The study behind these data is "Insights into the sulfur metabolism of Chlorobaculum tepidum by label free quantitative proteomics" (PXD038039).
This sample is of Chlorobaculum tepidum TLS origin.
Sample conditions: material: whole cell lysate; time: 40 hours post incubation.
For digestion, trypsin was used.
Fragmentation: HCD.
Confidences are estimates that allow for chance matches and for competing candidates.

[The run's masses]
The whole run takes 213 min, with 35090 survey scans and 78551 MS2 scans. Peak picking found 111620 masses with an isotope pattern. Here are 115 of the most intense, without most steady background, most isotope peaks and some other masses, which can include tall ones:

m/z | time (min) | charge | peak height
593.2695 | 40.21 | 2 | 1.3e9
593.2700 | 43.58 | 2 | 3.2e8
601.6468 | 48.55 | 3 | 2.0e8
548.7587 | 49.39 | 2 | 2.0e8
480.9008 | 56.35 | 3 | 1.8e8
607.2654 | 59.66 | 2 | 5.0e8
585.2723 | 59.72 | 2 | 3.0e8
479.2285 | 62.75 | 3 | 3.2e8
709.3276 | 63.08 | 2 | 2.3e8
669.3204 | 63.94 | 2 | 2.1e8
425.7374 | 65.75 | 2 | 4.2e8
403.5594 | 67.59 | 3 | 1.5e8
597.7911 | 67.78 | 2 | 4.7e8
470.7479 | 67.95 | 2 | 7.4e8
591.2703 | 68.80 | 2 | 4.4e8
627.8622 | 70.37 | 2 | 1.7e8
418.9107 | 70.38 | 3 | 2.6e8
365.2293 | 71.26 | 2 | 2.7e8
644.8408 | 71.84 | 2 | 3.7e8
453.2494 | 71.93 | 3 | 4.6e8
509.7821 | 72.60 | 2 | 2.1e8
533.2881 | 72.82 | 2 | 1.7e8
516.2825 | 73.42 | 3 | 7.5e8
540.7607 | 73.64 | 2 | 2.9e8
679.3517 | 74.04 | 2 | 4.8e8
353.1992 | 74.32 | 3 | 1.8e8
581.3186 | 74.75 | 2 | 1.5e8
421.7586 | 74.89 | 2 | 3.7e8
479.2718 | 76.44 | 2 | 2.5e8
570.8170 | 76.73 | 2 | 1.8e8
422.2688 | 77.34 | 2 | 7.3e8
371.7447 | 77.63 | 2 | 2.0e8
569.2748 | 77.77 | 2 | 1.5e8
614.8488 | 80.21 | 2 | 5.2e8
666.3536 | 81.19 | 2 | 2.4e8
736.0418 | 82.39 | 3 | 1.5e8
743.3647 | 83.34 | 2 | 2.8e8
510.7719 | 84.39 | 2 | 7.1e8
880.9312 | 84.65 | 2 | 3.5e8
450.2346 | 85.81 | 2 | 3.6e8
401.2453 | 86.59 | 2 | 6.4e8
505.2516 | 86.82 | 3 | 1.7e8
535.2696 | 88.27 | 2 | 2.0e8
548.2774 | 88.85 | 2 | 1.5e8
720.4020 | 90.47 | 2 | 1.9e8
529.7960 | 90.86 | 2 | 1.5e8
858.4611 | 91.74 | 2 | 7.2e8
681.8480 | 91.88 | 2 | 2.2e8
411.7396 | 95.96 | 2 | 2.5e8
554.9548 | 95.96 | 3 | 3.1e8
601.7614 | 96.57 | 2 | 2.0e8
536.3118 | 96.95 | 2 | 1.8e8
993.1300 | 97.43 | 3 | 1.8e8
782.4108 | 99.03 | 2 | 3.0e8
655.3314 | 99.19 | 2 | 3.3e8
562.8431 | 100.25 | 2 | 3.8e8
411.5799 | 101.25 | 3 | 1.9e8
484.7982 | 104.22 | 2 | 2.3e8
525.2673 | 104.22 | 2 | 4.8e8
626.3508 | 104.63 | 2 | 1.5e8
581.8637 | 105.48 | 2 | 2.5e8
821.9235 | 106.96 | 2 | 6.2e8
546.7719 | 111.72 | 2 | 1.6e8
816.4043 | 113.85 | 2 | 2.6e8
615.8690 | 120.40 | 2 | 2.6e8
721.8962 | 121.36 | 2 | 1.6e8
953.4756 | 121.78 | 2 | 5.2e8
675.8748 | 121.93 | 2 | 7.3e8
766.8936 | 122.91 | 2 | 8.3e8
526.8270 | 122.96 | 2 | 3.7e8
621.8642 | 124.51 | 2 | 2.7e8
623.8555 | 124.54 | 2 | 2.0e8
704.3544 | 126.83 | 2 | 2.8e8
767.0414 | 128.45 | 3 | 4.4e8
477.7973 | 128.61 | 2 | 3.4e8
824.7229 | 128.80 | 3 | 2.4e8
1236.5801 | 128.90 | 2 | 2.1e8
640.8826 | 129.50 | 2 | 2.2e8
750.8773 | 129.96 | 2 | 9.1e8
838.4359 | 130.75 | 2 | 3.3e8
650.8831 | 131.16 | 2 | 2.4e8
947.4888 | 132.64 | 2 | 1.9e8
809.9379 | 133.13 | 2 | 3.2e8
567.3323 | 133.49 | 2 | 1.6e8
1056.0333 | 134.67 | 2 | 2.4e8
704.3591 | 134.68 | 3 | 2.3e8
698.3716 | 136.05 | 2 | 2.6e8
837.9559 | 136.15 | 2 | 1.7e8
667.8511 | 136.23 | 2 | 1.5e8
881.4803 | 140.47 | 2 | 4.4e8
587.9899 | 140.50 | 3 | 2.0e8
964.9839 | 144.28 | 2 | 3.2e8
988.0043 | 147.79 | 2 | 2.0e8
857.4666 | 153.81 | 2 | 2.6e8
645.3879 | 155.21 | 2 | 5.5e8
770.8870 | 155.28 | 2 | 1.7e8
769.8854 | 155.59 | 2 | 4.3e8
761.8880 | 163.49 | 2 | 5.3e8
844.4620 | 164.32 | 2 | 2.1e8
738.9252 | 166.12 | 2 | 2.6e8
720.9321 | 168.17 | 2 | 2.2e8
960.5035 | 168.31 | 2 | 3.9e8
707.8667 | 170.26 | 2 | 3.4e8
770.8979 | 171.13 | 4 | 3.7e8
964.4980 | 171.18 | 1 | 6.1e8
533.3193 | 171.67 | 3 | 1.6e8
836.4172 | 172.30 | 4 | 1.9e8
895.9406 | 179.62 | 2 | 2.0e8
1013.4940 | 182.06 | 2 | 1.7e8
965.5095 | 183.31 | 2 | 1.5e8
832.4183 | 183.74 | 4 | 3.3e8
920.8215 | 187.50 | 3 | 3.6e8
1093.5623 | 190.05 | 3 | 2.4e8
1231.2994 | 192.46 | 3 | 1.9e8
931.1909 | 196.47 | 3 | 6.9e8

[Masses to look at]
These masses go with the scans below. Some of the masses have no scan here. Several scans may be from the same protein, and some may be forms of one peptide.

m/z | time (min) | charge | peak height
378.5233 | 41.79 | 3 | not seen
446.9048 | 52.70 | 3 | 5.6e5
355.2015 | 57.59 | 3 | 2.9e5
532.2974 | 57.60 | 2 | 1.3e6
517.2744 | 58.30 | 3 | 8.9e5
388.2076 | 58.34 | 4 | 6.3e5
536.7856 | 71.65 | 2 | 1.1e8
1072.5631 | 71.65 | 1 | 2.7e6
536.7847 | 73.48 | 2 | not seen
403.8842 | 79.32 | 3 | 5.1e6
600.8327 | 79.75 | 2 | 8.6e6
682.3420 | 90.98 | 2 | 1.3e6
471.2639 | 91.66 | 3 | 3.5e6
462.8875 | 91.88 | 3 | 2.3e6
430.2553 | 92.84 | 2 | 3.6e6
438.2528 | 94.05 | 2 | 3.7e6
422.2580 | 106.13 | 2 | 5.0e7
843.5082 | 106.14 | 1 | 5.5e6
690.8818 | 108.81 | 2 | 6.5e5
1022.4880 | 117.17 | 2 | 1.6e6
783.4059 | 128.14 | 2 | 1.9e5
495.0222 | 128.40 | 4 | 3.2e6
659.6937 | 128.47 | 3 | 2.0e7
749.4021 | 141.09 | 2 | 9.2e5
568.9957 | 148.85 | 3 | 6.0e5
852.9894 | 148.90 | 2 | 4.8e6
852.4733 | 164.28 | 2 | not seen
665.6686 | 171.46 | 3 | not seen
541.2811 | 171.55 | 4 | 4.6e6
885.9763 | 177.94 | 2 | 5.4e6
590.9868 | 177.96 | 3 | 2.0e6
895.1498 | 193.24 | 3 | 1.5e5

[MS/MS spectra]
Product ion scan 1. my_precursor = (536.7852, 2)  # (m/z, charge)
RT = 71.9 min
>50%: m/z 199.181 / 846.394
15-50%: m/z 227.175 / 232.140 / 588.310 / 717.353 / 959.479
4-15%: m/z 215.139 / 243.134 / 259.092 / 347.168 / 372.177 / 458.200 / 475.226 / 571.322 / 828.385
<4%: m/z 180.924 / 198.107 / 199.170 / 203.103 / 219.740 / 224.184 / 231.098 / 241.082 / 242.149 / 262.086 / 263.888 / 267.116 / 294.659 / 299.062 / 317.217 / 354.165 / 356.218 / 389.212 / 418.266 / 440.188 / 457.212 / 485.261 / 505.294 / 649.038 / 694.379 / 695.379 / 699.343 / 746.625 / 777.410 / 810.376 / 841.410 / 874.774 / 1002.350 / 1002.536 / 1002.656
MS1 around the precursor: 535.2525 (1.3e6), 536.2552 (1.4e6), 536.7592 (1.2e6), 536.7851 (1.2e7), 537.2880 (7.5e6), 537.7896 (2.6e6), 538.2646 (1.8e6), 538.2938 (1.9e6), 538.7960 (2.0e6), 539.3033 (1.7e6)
Peaks accounted for: 232.140 is y2+ +GR | 347.168 is y3+ +D | 475.226 is y4+ +Q | 588.310 is y5+ +I | 294.659 is y5++ | 717.353 is y6+ +E | 846.394 is y7+ +E | 959.479 is y8+ +L | 227.175 is b2+ +IL | 356.218 is b3+ +E | 485.261 is b4+ +E | 457.212 is y4-H2O+ | 458.200 is y4-NH3+ | 699.343 is y6-H2O+ | 828.385 is y7-H2O+ | 199.181 is a2+ | 215.139 is int. LE-CO | 231.098 is int. EE-CO | 241.082 is int. EE-H2O | 242.149 is int. IQ | 243.134 is int. LE | 259.092 is int. EE | 354.165 is int. LEE-H2O | 372.177 is int. LEE
Rank 1: ILEEIQDGR (confident)

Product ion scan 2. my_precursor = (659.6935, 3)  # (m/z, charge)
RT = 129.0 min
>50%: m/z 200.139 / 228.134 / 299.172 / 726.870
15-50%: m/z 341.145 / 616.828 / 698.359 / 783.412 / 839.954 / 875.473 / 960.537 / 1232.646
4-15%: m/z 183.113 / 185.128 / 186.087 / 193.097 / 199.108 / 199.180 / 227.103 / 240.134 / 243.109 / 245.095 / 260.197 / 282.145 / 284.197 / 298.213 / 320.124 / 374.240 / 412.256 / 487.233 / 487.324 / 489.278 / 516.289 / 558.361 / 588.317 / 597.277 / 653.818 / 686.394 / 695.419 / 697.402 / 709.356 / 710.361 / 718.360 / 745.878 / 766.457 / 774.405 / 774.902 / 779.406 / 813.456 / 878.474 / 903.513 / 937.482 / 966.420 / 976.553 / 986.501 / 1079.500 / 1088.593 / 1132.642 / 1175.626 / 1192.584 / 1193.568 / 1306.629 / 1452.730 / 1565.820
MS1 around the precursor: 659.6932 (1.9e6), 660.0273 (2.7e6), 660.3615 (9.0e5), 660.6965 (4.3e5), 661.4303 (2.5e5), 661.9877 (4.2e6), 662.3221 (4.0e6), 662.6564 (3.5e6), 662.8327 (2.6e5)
Peaks accounted for: 260.197 is y2+ +LK | 374.240 is y3+ +N | 487.324 is y4+ +L | 558.361 is y5+ +A | 695.419 is y6+ +H | 766.457 is y7+ +A | 903.513 is y8+ +H | 960.537 is y9+ +G | 1088.593 is y10+ +Q | 1175.626 is y11+ +S | 588.317 is y11++ | 1232.646 is y12+ +G | 616.828 is y12++ | 698.359 is y13++ +Y | 1452.730 is y14+ +G | 726.870 is y14++ | 1565.820 is y15+ +L | 783.412 is y15++ | 839.954 is y16++ +I | 875.473 is y17++ +A | 228.134 is b2+ +NI | 299.172 is b3+ +A | 412.256 is b4+ +I | 710.361 is b14++ | 745.878 is b15++ +A | 718.360 is y14-NH3++ | 774.405 is y15-H2O++ | 774.902 is y15-NH3++ | 282.145 is b3-NH3+ | 200.139 is a2+ | 185.128 is int. IA | 186.087 is int. QG | 284.197 is int. ILG | 298.213 is int. IAI
Rank 1: NIAILGYGSQGHAHALNLK (confident)

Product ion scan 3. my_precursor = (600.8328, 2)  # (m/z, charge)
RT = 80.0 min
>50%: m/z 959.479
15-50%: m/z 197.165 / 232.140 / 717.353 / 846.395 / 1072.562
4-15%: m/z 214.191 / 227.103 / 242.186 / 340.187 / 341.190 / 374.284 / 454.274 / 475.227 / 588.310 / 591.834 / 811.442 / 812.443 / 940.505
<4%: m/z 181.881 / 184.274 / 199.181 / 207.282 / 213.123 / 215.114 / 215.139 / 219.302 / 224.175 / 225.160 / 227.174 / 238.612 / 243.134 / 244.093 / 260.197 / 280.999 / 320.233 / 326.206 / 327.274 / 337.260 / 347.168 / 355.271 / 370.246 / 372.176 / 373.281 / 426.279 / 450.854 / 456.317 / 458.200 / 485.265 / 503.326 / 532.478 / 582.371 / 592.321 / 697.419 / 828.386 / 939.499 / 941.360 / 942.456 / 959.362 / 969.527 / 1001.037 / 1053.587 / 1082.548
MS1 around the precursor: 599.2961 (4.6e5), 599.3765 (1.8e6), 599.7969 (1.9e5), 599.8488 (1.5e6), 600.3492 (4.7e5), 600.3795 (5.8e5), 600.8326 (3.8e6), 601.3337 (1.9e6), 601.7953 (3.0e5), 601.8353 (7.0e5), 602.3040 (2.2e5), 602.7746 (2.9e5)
Relative to scan 1, the neutral mass is about 128.10 Da heavier. The peaks in common include that scan's y2+, y3+, y4+, y5+, y6+, y7+ and y8+. Shifted by that mass: scan 1's b2+ to 355.271 (b3+ here).
Peaks accounted for: 232.140 is y2+ +GR | 347.168 is y3+ +D | 475.227 is y4+ +Q | 588.310 is y5+ +I | 717.353 is y6+ +E | 846.395 is y7+ +E | 959.479 is y8+ +L | 1072.562 is y9+ +I | 242.186 is b2+ +KI | 355.271 is b3+ +L | 969.527 is b8+ | 485.265 is b8++ | 215.114 is y2-NH3+ | 458.200 is y4-NH3+ | 828.386 is y7-H2O+ | 942.456 is y8-NH3+ | 224.175 is b2-H2O+ | 225.160 is b2-NH3+ | 337.260 is b3-H2O+ | 214.191 is a2+ | 327.274 is a3+ | 591.834 is precursor-H2O++ | 592.321 is precursor-NH3++ | 199.181 is int. IL-CO | 215.139 is int. LE-CO | 227.174 is int. IL | 243.134 is int. LE | 244.093 is int. QD | 372.176 is int. LEE
Rank 1: KILEEIQDGR (confident)

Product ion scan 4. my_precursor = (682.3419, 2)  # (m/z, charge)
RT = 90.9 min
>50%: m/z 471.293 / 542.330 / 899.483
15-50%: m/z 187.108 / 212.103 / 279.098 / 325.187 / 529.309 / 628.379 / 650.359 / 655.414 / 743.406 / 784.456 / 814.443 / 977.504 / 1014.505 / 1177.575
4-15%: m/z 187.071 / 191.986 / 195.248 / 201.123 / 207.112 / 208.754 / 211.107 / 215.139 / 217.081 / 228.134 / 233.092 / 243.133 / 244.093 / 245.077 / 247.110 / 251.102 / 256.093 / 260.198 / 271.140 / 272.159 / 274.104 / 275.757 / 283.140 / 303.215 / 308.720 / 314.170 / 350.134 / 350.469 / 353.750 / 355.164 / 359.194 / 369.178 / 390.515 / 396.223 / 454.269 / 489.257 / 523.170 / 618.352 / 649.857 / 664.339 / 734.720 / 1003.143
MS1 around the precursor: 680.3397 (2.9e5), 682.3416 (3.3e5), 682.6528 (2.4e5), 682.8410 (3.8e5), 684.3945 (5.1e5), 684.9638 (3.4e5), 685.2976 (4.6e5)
Peaks accounted for: 260.198 is y2+ +LK | 471.293 is y4+ +PN | 542.330 is y5+ +A | 655.414 is y6+ +I | 784.456 is y7+ +E | 899.483 is y8+ +N[Deamidated] | 1014.505 is y9+ +D | 1177.575 is y10+ +Y | 187.108 is b2+ +SV | 454.269 is y4-NH3+ | 212.103 is int. PN | 215.139 is int. EI-CO | 217.081 is int. N[Deamidated]E-CO | 228.134 is int. NL | 243.133 is int. EI | 245.077 is int. N[Deamidated]E | 251.102 is int. YD-CO | 279.098 is int. YD | 283.140 is int. APN | 314.170 is int. EIA | 325.187 is int. PNL | 396.223 is int. IAPN | 523.170 is int. YDN[Deamidated]E
Rank 1: SVYDN[Deamidated]EIAPNLK (confident)

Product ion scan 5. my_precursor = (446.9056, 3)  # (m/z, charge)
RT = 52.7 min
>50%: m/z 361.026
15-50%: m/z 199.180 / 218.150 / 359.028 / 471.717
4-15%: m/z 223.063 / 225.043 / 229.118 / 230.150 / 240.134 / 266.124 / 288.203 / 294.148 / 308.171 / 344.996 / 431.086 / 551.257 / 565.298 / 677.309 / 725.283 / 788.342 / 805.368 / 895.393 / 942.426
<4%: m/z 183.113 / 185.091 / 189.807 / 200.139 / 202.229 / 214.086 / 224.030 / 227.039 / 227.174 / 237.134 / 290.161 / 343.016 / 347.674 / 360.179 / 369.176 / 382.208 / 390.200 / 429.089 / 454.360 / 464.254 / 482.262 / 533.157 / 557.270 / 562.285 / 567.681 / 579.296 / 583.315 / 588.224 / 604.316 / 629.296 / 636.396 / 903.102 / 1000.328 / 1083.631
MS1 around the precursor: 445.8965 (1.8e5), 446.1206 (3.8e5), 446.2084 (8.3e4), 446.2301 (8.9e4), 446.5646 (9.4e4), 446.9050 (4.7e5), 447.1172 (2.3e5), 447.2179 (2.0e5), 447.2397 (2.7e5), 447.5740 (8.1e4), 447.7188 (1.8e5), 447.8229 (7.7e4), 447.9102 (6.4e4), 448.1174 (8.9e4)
Peaks accounted for: 218.150 is y2+ +AK | 390.200 is y4+ +GD | 562.285 is y6+ +AT | 677.309 is y7+ +D | 805.368 is y8+ +Q | 942.426 is y9+ +H | 471.717 is y9++ | 227.174 is b2+ +LI | 200.139 is y2-H2O+ | 788.342 is y8-NH3+ | 199.180 is a2+ | 308.171 is int. AVH
Rank 1: LIAVHQDATGDAK (confident)

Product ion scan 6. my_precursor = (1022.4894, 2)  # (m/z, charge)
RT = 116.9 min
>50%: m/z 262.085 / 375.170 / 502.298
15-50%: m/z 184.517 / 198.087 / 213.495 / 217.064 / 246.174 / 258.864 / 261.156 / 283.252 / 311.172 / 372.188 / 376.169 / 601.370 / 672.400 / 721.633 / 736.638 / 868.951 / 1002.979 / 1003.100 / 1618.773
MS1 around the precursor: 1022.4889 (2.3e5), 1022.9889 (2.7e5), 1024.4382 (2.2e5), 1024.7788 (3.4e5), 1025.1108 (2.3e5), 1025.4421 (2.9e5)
Peaks accounted for: 261.156 is y2+ +NK | 502.298 is y4+ +LQ | 601.370 is y5+ +V | 672.400 is y6+ +A | 262.085 is b2+ +M[Oxidation]N | 375.170 is b3+ +I | 372.188 is y3-NH3+ | 198.087 is b2-CH4SO+ | 311.172 is b3-CH4SO+
Rank 1: M[Oxidation]NIYYEQDADLAVLQNK (probable)

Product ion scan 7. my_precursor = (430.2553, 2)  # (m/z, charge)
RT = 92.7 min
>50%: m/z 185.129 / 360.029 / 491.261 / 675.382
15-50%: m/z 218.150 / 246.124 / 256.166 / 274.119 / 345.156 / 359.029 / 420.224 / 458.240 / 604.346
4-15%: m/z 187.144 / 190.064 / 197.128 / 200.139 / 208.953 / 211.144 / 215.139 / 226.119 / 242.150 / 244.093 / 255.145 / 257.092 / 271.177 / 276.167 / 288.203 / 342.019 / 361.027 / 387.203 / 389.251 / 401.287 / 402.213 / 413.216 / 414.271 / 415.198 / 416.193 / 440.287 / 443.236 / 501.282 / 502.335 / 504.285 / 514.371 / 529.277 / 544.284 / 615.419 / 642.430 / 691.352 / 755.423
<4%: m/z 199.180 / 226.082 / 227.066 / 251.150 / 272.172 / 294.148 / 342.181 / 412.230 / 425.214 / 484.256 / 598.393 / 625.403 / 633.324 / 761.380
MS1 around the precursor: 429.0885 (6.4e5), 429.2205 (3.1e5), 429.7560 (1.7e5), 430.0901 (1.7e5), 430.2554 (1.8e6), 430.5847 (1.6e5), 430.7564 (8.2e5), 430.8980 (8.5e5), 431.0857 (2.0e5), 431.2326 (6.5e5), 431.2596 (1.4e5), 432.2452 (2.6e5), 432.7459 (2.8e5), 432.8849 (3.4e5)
Peaks accounted for: 218.150 is y2+ +AK | 420.224 is y3+ +W[Oxidation] | 491.261 is y4+ +A | 604.346 is y5+ +L | 675.382 is y6+ +A | 185.129 is b2+ +AI | 256.166 is b3+ +A | 440.287 is b5+ +LA | 200.139 is y2-H2O+ | 402.213 is y3-H2O+ | 246.124 is int. AW[Oxidation]-CO | 274.119 is int. AW[Oxidation] | 345.156 is int. AW[Oxidation]A | 387.203 is int. LAW[Oxidation] | 458.240 is int. ALAW[Oxidation]
Rank 1: AIALAW[Oxidation]AK (probable)

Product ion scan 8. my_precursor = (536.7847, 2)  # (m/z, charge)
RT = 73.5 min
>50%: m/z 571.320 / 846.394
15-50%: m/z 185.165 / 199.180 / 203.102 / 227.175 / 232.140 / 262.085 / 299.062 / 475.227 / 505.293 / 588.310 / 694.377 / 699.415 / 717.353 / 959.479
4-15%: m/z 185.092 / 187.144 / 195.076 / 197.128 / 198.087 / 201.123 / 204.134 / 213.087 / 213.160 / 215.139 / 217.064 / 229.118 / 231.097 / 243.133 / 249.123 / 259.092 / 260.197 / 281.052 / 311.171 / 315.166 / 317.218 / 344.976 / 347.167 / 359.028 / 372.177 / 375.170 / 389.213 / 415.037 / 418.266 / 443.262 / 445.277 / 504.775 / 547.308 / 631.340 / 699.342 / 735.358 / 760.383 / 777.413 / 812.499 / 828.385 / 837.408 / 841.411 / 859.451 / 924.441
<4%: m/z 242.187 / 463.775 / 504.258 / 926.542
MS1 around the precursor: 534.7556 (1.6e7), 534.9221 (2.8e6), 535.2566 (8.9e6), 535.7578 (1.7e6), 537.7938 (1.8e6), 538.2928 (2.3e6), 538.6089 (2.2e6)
The same precursor as scan 1, but 2 min later. Recurring here: scan 1's b2+, y2+, y3+, y4+, y5+, y6+, y7+ and y8+.
Peaks accounted for: 232.140 is y2+ +GR | 347.167 is y3+ +D | 475.227 is y4+ +Q | 588.310 is y5+ +I | 717.353 is y6+ +E | 846.394 is y7+ +E | 959.479 is y8+ +L | 227.175 is b2+ +IL | 699.342 is y6-H2O+ | 828.385 is y7-H2O+ | 199.180 is a2+ | 372.177 is int. LEE
Rank 1: ILEEIQDGR (confident)
Probable co-eluting peptide: M[Oxidation]NLKPLADR (2+, m/z 537.29): 262.085 is b2+ | 375.170 is b3+ | 571.320 is y5+ | 699.415 is y6+ | 812.499 is y7+ | 926.542 is y8+

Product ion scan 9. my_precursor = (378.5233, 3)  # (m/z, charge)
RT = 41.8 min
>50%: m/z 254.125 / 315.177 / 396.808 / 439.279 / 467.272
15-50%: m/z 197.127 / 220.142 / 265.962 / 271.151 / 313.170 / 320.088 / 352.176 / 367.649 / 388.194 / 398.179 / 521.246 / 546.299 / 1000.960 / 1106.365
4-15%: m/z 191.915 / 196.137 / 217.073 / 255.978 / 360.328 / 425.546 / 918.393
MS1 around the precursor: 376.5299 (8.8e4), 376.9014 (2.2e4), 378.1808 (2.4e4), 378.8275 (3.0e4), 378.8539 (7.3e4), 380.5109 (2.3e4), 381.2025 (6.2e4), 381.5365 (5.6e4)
Peaks accounted for: -
Rank 1: unidentified

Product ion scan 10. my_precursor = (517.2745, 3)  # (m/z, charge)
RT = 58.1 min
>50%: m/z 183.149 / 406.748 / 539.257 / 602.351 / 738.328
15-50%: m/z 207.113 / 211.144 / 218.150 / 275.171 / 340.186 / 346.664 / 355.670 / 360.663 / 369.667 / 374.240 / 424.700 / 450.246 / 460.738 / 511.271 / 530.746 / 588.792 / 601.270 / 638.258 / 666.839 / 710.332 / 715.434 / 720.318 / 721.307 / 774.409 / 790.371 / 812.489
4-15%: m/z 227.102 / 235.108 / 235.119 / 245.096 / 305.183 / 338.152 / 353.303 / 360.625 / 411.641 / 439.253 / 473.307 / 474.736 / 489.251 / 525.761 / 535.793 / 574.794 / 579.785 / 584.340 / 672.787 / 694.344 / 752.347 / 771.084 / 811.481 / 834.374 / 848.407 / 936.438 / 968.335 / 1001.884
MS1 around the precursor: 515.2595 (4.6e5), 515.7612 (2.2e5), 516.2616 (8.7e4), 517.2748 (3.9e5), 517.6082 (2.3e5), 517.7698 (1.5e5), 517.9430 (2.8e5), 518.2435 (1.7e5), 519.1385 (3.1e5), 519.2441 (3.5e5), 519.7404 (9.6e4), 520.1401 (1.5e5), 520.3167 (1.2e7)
Peaks accounted for: 218.150 is y2+ +AK | 275.171 is y3+ +G | 374.240 is y4+ +V | 473.307 is y5+ +V | 602.351 is y6+ +E | 715.434 is y7+ +I | 812.489 is y8+ +P | 406.748 is y8++ | 601.270 is b5+ | 738.328 is b6+ +H | 369.667 is b6++ | 474.736 is b8++ +PI | 539.257 is b9++ +E | 588.792 is b10++ +V | 666.839 is b12++ +VG | 584.340 is y6-H2O+ | 235.108 is b4-H2O++ | 720.318 is b6-H2O+ | 721.307 is b6-NH3+ | 360.663 is b6-H2O++ | 530.746 is b9-NH3++ | 579.785 is b10-H2O++ | 710.332 is a6+ | 511.271 is precursor-H2O+++ | 183.149 is int. PI-CO | 211.144 is int. PI | 235.119 is int. HP | 340.186 is int. PIE | 439.253 is int. PIEV
Rank 1: ESNRNHPIEVVGAK (confident)

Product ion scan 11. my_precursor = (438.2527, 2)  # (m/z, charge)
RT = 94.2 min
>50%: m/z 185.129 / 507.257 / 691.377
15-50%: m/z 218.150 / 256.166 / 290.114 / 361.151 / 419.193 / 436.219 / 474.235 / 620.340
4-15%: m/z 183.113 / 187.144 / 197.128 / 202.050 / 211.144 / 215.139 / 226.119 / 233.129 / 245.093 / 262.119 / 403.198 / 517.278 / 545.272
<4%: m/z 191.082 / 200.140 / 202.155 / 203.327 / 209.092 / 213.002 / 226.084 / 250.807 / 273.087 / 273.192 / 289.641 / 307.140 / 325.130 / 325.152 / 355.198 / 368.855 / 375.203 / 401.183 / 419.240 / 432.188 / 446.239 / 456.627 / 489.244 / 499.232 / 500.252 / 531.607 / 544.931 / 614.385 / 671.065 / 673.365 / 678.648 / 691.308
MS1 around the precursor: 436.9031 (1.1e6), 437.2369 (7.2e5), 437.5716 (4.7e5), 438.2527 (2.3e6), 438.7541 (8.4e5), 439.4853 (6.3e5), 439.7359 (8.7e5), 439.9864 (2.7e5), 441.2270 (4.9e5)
Against scan 7, the neutral mass is about 15.99 Da heavier. Shared peaks include scan 7's b2+, b3+ and y2+. Shifted by that mass: that scan's y3+ to 436.219, y4+ to 507.257, y5+ to 620.340, y6+ to 691.377.
Peaks accounted for: 218.150 is y2+ +AK | 436.219 is y3+ +W[Dioxidation] | 507.257 is y4+ +A | 620.340 is y5+ +L | 691.377 is y6+ +A | 185.129 is b2+ +AI | 256.166 is b3+ +A | 200.140 is y2-H2O+ | 419.193 is y3-NH3+ | 489.244 is y4-H2O+ | 262.119 is int. AW[Dioxidation]-CO | 290.114 is int. AW[Dioxidation] | 361.151 is int. AW[Dioxidation]A | 403.198 is int. LAW[Dioxidation] | 474.235 is int. ALAW[Dioxidation]
Rank 1: AIALAW[Dioxidation]AK (probable)

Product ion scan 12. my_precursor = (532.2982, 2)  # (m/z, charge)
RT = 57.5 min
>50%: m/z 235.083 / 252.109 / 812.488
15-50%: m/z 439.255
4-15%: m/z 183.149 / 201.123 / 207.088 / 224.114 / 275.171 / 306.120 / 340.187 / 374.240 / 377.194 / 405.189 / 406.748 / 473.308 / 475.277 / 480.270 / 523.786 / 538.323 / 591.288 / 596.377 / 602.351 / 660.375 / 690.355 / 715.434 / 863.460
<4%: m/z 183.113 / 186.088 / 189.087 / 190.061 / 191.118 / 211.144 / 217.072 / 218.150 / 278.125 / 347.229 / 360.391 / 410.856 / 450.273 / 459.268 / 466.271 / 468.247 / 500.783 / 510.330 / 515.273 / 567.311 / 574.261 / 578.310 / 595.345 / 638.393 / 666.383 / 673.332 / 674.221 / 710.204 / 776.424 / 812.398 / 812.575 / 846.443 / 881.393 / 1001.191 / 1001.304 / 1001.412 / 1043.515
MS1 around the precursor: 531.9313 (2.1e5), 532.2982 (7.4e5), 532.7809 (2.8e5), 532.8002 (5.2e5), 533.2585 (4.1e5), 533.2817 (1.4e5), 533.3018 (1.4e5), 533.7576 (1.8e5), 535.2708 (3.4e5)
Against scan 10, the neutral mass is about 486.22 Da lighter. The peaks in common include that scan's y2+, y3+, y4+, y5+, y6+, y7+, y8+ and y8++. Shifted by that mass: scan 10's b6+ to 252.109 (b2+ here).
Peaks accounted for: 218.150 is y2+ +AK | 275.171 is y3+ +G | 374.240 is y4+ +V | 473.308 is y5+ +V | 602.351 is y6+ +E | 715.434 is y7+ +I | 812.488 is y8+ +P | 406.748 is y8++ | 475.277 is y9++ +H | 252.109 is b2+ +NH | 591.288 is b5+ +PIE | 690.355 is b6+ +V | 846.443 is b8+ +VG | 201.123 is y2-NH3+ | 466.271 is y9-H2O++ | 235.083 is b2-NH3+ | 574.261 is b5-NH3+ | 673.332 is b6-NH3+ | 224.114 is a2+ | 523.786 is precursor-NH3++ | 183.149 is int. PI-CO | 211.144 is int. PI | 340.187 is int. PIE | 439.255 is int. PIEV | 538.323 is int. PIEVV | 595.345 is int. PIEVVG
Rank 1: NHPIEVVGAK (confident)

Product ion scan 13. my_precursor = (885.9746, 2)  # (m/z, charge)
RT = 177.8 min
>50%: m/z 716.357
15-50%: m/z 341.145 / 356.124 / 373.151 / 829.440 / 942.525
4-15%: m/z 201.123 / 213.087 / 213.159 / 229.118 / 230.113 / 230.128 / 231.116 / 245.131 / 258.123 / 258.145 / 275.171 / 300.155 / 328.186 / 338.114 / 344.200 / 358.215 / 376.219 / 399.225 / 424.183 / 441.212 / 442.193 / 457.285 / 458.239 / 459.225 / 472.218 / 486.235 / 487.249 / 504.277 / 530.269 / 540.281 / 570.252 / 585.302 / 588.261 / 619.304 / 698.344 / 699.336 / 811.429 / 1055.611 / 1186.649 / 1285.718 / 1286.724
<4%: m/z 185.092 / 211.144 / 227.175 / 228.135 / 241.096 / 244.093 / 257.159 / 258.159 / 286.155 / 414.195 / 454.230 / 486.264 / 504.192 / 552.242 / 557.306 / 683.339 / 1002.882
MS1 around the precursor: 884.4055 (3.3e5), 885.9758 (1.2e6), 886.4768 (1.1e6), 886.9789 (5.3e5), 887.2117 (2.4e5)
Peaks accounted for: 275.171 is y2+ +QK | 376.219 is y3+ +T | 504.277 is y4+ +Q | 619.304 is y5+ +D | 1186.649 is y10+ | 1285.718 is y11+ +V | 258.123 is b2+ +WA | 373.151 is b3+ +D | 486.235 is b4+ +I | 585.302 is b5+ +V | 257.159 is y2-H2O+ | 258.145 is y2-NH3+ | 486.264 is y4-H2O+ | 487.249 is y4-NH3+ | 699.336 is y6-NH3+ | 230.128 is a2+ | 458.239 is a4+ | 557.306 is a5+ | 185.092 is int. PD-CO | 201.123 is int. DI-CO | 211.144 is int. LP | 213.087 is int. PD | 213.159 is int. IV | 227.175 is int. IL | 229.118 is int. DI | 230.113 is int. QT | 231.116 is int. VM | 244.093 is int. DQ | 245.131 is int. MI | 300.155 is int. ADI | 328.186 is int. DIV | 341.145 is int. PDQ | 344.200 is int. IVM | 358.215 is int. MIL | 399.225 is int. ADIV | 442.193 is int. PDQT | 454.230 is int. LPDQ | 457.285 is int. IVMI | 459.225 is int. DIVM | 570.252 is int. PDQTQ | 1286.724 is y11+ isotope
Rank 1: WADIVMILLPDQTQK (confident)

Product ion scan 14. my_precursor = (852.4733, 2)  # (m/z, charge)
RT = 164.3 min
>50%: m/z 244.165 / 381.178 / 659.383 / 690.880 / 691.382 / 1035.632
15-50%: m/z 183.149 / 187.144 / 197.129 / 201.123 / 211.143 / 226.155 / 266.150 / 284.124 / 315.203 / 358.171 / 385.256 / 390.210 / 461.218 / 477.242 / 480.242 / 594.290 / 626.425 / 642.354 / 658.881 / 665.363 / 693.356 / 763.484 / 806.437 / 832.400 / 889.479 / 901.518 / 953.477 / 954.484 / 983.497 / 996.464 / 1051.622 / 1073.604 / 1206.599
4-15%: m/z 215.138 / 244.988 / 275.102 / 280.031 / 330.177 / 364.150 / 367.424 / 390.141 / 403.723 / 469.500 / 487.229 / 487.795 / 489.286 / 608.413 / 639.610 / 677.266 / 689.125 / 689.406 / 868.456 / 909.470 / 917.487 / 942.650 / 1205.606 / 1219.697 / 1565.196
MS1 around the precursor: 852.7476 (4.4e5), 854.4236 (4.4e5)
Peaks accounted for: 244.165 is y2+ +PK | 315.203 is y3+ +A | 901.518 is y8+ | 642.354 is y12++ | 690.880 is y13++ +P | 226.155 is y2-H2O+ | 1219.697 is y12-CH4SO+ | 658.881 is y13-CH4SO++ | 197.129 is a2+ | 659.383 is y13-CH4SO++ isotope | 691.382 is y13++ isotope
Rank 1: [Gln->pyro-Glu]-QIVPPADVNVIM[Oxidation]IAPK (probable)

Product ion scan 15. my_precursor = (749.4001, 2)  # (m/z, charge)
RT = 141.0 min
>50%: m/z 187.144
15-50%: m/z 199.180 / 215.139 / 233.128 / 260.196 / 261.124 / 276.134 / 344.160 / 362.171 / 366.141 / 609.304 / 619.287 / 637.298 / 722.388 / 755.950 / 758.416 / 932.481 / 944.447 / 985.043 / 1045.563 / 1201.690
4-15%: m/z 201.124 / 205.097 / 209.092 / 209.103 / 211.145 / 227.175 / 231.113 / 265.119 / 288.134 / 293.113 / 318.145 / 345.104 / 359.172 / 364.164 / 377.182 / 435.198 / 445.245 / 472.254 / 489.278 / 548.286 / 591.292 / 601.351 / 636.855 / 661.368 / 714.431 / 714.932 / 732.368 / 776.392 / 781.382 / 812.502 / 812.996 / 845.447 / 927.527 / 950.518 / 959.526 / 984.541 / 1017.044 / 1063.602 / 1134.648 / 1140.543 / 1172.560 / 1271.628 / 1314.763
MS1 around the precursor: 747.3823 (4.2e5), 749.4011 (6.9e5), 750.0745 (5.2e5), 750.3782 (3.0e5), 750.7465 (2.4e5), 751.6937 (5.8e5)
Peaks accounted for: 489.278 is y5+ | 781.382 is y7+ +YE | 944.447 is y8+ +Y | 1172.560 is y10+ +DL | 1271.628 is y11+ +V | 227.175 is b2+ +LI | 472.254 is y5-NH3+ | 199.180 is a2+
Rank 1: LIVDLYYEGGLSR (probable)

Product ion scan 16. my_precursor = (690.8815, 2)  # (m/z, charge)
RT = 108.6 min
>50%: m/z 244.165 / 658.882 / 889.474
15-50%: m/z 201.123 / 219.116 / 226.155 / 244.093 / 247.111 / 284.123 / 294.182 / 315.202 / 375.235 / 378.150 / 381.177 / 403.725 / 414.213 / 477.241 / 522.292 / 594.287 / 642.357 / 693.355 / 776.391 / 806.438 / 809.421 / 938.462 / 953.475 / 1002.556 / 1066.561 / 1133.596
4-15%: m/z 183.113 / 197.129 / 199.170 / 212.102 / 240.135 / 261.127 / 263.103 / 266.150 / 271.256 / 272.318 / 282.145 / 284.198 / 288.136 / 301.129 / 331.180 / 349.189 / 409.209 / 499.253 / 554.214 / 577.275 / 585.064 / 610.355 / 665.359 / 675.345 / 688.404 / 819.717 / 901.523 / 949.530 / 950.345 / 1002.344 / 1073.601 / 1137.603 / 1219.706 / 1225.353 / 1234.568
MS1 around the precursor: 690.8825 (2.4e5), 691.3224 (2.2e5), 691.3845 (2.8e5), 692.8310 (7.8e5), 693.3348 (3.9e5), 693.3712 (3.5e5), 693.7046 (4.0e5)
Relative to scan 14, this peptide measures about 323.18 Da lighter. Recurring here: scan 14's y2+, y3+, y8+ and y12++.
Peaks accounted for: 244.165 is y2+ +PK | 315.202 is y3+ +A | 688.404 is y6+ +IM[Oxidation]I | 901.523 is y8+ +NV | 642.357 is y12++ | 266.150 is b3+ +PPA | 381.177 is b4+ +D | 594.287 is b6+ +VN | 693.355 is b7+ +V | 806.438 is b8+ +I | 953.475 is b9+ +M[Oxidation] | 1066.561 is b10+ +I | 1137.603 is b11+ +A | 226.155 is y2-H2O+ | 1219.706 is y12-CH4SO+ | 610.355 is y12-CH4SO++ | 675.345 is b7-H2O+ | 889.474 is b9-CH4SO+ | 1002.556 is b10-CH4SO+ | 1073.601 is b11-CH4SO+ | 665.359 is a7+ | 658.882 is precursor-CH4SO++ | 284.123 is int. PAD
Rank 1: PPADVNVIM[Oxidation]IAPK (confident)

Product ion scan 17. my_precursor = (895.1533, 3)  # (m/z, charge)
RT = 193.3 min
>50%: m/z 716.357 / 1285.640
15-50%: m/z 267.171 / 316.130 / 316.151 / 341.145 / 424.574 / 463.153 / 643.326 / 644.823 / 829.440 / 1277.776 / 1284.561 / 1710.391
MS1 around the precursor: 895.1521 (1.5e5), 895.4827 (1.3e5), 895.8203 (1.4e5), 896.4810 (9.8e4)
Peaks accounted for: 716.357 is y6+ | 829.440 is y7+ +L | 316.151 is b3+ +VDT | 1285.640 is b12+ | 643.326 is b12++ | 341.145 is int. PDQ
Rank 1: VDTVAEAVKWADIVMILLPDQTQK (possible)

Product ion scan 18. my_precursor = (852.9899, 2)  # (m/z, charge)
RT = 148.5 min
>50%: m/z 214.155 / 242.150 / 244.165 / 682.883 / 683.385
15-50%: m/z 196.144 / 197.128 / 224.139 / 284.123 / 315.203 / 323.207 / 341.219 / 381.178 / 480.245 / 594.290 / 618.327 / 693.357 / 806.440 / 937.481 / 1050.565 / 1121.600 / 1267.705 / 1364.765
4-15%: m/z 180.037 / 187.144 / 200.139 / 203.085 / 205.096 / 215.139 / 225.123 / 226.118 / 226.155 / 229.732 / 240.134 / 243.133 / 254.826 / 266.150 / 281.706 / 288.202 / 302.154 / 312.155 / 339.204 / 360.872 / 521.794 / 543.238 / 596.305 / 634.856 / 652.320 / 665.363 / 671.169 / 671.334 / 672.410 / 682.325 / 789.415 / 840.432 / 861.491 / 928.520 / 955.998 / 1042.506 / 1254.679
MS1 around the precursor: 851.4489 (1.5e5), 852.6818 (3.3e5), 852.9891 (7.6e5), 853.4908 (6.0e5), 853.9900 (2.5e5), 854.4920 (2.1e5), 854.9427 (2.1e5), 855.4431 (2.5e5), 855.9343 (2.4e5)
Peaks accounted for: 244.165 is y2+ +PK | 315.203 is y3+ +A | 672.410 is y6+ +IMI | 1267.705 is y12+ | 1364.765 is y13+ +P | 682.883 is y13++ | 242.150 is b2+ +QI | 341.219 is b3+ +V | 226.155 is y2-H2O+ | 224.139 is b2-H2O+ | 225.123 is b2-NH3+ | 323.207 is b3-H2O+ | 214.155 is a2+ | 197.128 is int. VP | 266.150 is int. PPA | 284.123 is int. PAD | 381.178 is int. PPAD | 480.245 is int. PPADV | 594.290 is int. PPADVN | 596.305 is int. PADVNV | 683.385 is y13++ isotope
Rank 1: QIVPPADVNVIMIAPK (probable)

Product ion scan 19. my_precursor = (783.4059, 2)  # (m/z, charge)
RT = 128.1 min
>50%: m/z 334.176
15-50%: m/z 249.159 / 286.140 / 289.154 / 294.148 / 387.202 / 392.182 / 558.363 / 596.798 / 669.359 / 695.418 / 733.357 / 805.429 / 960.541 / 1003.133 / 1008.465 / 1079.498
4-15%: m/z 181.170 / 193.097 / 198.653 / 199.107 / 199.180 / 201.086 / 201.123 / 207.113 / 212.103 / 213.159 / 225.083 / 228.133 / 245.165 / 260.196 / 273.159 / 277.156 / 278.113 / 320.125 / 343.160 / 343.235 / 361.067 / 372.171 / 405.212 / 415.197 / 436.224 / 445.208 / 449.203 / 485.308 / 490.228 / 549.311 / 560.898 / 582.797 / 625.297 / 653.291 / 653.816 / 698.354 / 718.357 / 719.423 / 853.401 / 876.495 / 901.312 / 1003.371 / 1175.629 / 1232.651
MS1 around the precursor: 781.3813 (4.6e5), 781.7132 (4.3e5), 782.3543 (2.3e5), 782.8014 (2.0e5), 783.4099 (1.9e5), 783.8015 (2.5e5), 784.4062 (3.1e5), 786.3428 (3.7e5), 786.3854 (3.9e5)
Against scan 2, the neutral mass is about 411.26 Da lighter. Shared peaks include scan 2's y2+, y5+, y6+, y9+, y11+, y12+ and y13++.
Peaks accounted for: 260.196 is y2+ +LK | 558.363 is y5+ +ALN | 695.418 is y6+ +H | 960.541 is y9+ +GHA | 1175.629 is y11+ +SQ | 1232.651 is y12+ +G | 698.354 is y13++ +Y | 334.176 is b3+ +LGY | 1008.465 is b10+ | 1079.498 is b11+ +A | 596.798 is b12++ +L | 653.816 is b13++ +N | 718.357 is y14-NH3++ | 392.182 is b8-NH3++ | 853.401 is b9-H2O+ | 278.113 is int. GYG
Rank 1: LGYGSQGHAHALNLK (probable)

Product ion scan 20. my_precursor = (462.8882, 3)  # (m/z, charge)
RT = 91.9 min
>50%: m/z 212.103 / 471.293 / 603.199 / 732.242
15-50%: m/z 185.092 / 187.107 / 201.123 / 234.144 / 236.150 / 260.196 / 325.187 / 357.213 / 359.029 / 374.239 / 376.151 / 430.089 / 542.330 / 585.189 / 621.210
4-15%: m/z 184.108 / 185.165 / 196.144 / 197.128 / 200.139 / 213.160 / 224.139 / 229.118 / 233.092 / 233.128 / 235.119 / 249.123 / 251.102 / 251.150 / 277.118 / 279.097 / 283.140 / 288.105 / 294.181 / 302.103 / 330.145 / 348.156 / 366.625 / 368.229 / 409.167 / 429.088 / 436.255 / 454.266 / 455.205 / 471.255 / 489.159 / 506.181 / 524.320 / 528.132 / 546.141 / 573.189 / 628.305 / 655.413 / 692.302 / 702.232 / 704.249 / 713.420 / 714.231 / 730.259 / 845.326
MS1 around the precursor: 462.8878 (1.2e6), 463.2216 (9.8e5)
Against scan 4, the neutral mass is about 22.97 Da heavier. The peaks in common include that scan's b2+, y2+, y4+, y5+ and y6+.
Peaks accounted for: 260.196 is y2+ +LK | 374.239 is y3+ +N | 471.293 is y4+ +P | 236.150 is y4++ | 542.330 is y5+ +A | 655.413 is y6+ +I | 187.107 is b2+ +SV | 489.159 is b4+ +YD[Cation:Al] | 603.199 is b5+ +N | 732.242 is b6+ +E | 845.326 is b7+ +I | 357.213 is y3-NH3+ | 454.266 is y4-NH3+ | 585.189 is b5-H2O+ | 714.231 is b6-H2O+ | 704.249 is a6+ | 184.108 is int. PN-CO | 212.103 is int. PN | 283.140 is int. APN | 325.187 is int. PNL | 546.141 is int. YD[Cation:Al]NE
Rank 1: SVYDNEIAPNLK with an aluminium ion in place of three protons (+23.958 Da) (unlocalised) (probable)

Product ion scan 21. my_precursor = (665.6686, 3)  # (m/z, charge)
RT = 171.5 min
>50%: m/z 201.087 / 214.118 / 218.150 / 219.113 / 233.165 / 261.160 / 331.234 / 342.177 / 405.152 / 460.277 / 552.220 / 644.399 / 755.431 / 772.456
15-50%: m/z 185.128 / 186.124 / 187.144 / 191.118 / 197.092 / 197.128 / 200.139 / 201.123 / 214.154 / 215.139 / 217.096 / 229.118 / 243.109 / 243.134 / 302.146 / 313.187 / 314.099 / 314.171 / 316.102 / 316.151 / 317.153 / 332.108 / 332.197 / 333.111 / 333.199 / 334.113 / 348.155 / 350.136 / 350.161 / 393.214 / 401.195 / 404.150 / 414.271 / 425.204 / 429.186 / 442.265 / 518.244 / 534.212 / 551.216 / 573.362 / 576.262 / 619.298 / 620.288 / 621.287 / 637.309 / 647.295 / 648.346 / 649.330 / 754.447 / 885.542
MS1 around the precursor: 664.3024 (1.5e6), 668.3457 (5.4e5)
Peaks accounted for: -
Rank 1: none found

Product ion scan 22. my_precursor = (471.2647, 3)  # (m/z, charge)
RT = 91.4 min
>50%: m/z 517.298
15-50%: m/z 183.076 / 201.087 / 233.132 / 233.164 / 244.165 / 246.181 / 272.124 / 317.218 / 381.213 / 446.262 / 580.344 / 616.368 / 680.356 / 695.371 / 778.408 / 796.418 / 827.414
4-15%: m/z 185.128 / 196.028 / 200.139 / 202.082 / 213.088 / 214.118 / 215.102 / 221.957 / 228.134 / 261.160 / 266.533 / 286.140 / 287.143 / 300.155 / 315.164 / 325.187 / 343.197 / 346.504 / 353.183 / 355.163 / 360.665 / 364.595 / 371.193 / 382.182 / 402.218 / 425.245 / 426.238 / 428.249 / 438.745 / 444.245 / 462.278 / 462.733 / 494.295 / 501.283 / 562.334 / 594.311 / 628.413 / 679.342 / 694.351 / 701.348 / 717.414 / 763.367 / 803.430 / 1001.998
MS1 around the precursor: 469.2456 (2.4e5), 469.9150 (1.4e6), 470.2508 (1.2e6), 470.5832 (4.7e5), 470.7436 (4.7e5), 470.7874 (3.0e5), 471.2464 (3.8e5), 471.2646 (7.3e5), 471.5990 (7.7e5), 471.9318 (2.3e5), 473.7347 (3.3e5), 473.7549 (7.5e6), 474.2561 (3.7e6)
Peaks accounted for: -
Rank 1: unknown

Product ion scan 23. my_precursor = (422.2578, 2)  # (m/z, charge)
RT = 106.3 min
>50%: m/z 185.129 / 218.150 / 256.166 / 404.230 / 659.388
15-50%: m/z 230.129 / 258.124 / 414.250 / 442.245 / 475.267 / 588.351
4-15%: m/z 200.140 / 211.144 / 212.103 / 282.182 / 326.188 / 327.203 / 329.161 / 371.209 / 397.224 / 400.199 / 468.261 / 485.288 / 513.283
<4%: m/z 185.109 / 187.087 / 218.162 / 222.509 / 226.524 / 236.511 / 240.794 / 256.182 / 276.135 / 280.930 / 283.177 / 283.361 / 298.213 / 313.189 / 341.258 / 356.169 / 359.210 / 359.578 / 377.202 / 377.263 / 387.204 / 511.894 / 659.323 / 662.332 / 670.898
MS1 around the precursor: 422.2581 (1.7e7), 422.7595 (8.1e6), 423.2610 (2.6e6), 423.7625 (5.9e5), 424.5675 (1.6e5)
Compared with scan 7, this peptide measures about 16.00 Da lighter. The peaks in common include scan 7's b2+, b3+ and y2+. Moved by the same mass: that scan's y3+ to 404.230, y4+ to 475.267, y5+ to 588.351, y6+ to 659.388.
Peaks accounted for: 218.150 is y2+ +AK | 404.230 is y3+ +W | 475.267 is y4+ +A | 588.351 is y5+ +L | 659.388 is y6+ +A | 185.129 is b2+ +AI | 256.166 is b3+ +A | 200.140 is y2-H2O+ | 387.204 is y3-NH3+ | 230.129 is int. AW-CO | 258.124 is int. AW | 298.213 is int. IAL | 329.161 is int. AWA | 371.209 is int. LAW | 442.245 is int. ALAW
Rank 1: AIALAWAK (confident)

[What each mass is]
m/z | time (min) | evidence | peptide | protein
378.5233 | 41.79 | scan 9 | no label | -
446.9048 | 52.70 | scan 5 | LIAVHQDATGDAK | ilvC
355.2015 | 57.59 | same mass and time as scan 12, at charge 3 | NHPIEVVGAK | ilvC
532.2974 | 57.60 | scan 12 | NHPIEVVGAK | ilvC
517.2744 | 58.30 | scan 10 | ESNRNHPIEVVGAK | ilvC
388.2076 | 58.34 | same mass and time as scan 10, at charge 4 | ESNRNHPIEVVGAK | ilvC
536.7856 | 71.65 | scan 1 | ILEEIQDGR | ilvC
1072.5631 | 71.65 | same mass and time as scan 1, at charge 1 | ILEEIQDGR | ilvC
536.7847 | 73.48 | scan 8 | ILEEIQDGR | ilvC
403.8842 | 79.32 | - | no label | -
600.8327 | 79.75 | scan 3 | KILEEIQDGR | ilvC
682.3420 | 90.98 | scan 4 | SVYDN[Deamidated]EIAPNLK | ilvC
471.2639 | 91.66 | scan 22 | no label | -
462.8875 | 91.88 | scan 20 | SVYDNEIAPNLK with an aluminium ion in place of three protons (+23.958 Da); the site is not settled | ilvC
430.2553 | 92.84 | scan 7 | AIALAW[Oxidation]AK | ilvC
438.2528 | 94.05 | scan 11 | AIALAW[Dioxidation]AK | ilvC
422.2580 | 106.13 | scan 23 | AIALAWAK | ilvC
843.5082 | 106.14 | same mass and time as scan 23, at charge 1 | AIALAWAK | ilvC
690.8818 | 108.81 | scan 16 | PPADVNVIM[Oxidation]IAPK | ilvC
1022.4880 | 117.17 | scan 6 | M[Oxidation]NIYYEQDADLAVLQNK | ilvC
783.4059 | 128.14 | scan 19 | LGYGSQGHAHALNLK | ilvC
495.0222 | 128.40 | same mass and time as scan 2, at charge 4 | NIAILGYGSQGHAHALNLK | ilvC
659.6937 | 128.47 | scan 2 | NIAILGYGSQGHAHALNLK | ilvC
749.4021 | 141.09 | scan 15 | LIVDLYYEGGLSR | ilvC
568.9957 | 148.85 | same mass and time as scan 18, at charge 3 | QIVPPADVNVIMIAPK | ilvC
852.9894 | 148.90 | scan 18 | QIVPPADVNVIMIAPK | ilvC
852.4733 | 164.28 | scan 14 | [Gln->pyro-Glu]-QIVPPADVNVIM[Oxidation]IAPK | ilvC
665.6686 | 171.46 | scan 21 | no label | -
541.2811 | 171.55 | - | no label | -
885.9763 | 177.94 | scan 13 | WADIVMILLPDQTQK | ilvC
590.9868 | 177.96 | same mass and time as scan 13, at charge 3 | WADIVMILLPDQTQK | ilvC
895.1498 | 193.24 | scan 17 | VDTVAEAVKWADIVMILLPDQTQK (uncertain) | ilvC, if the peptide is right

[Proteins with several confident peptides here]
- Scans 1, 2, 3, 4, 5, 6, 7, 8, 10, 11, 12, 13, 14, 15, 16, 18, 19, 20 and 23: 14 peptides of Ketol-acid reductoisomerase (NADP(+)) (ilvC, Q8KER7). These scans cover residues 1-36, 72-98, 115-130, 149-169, 233-245, 276-285 and 306-319 of its 330 residues. Scan 17 may belong here too.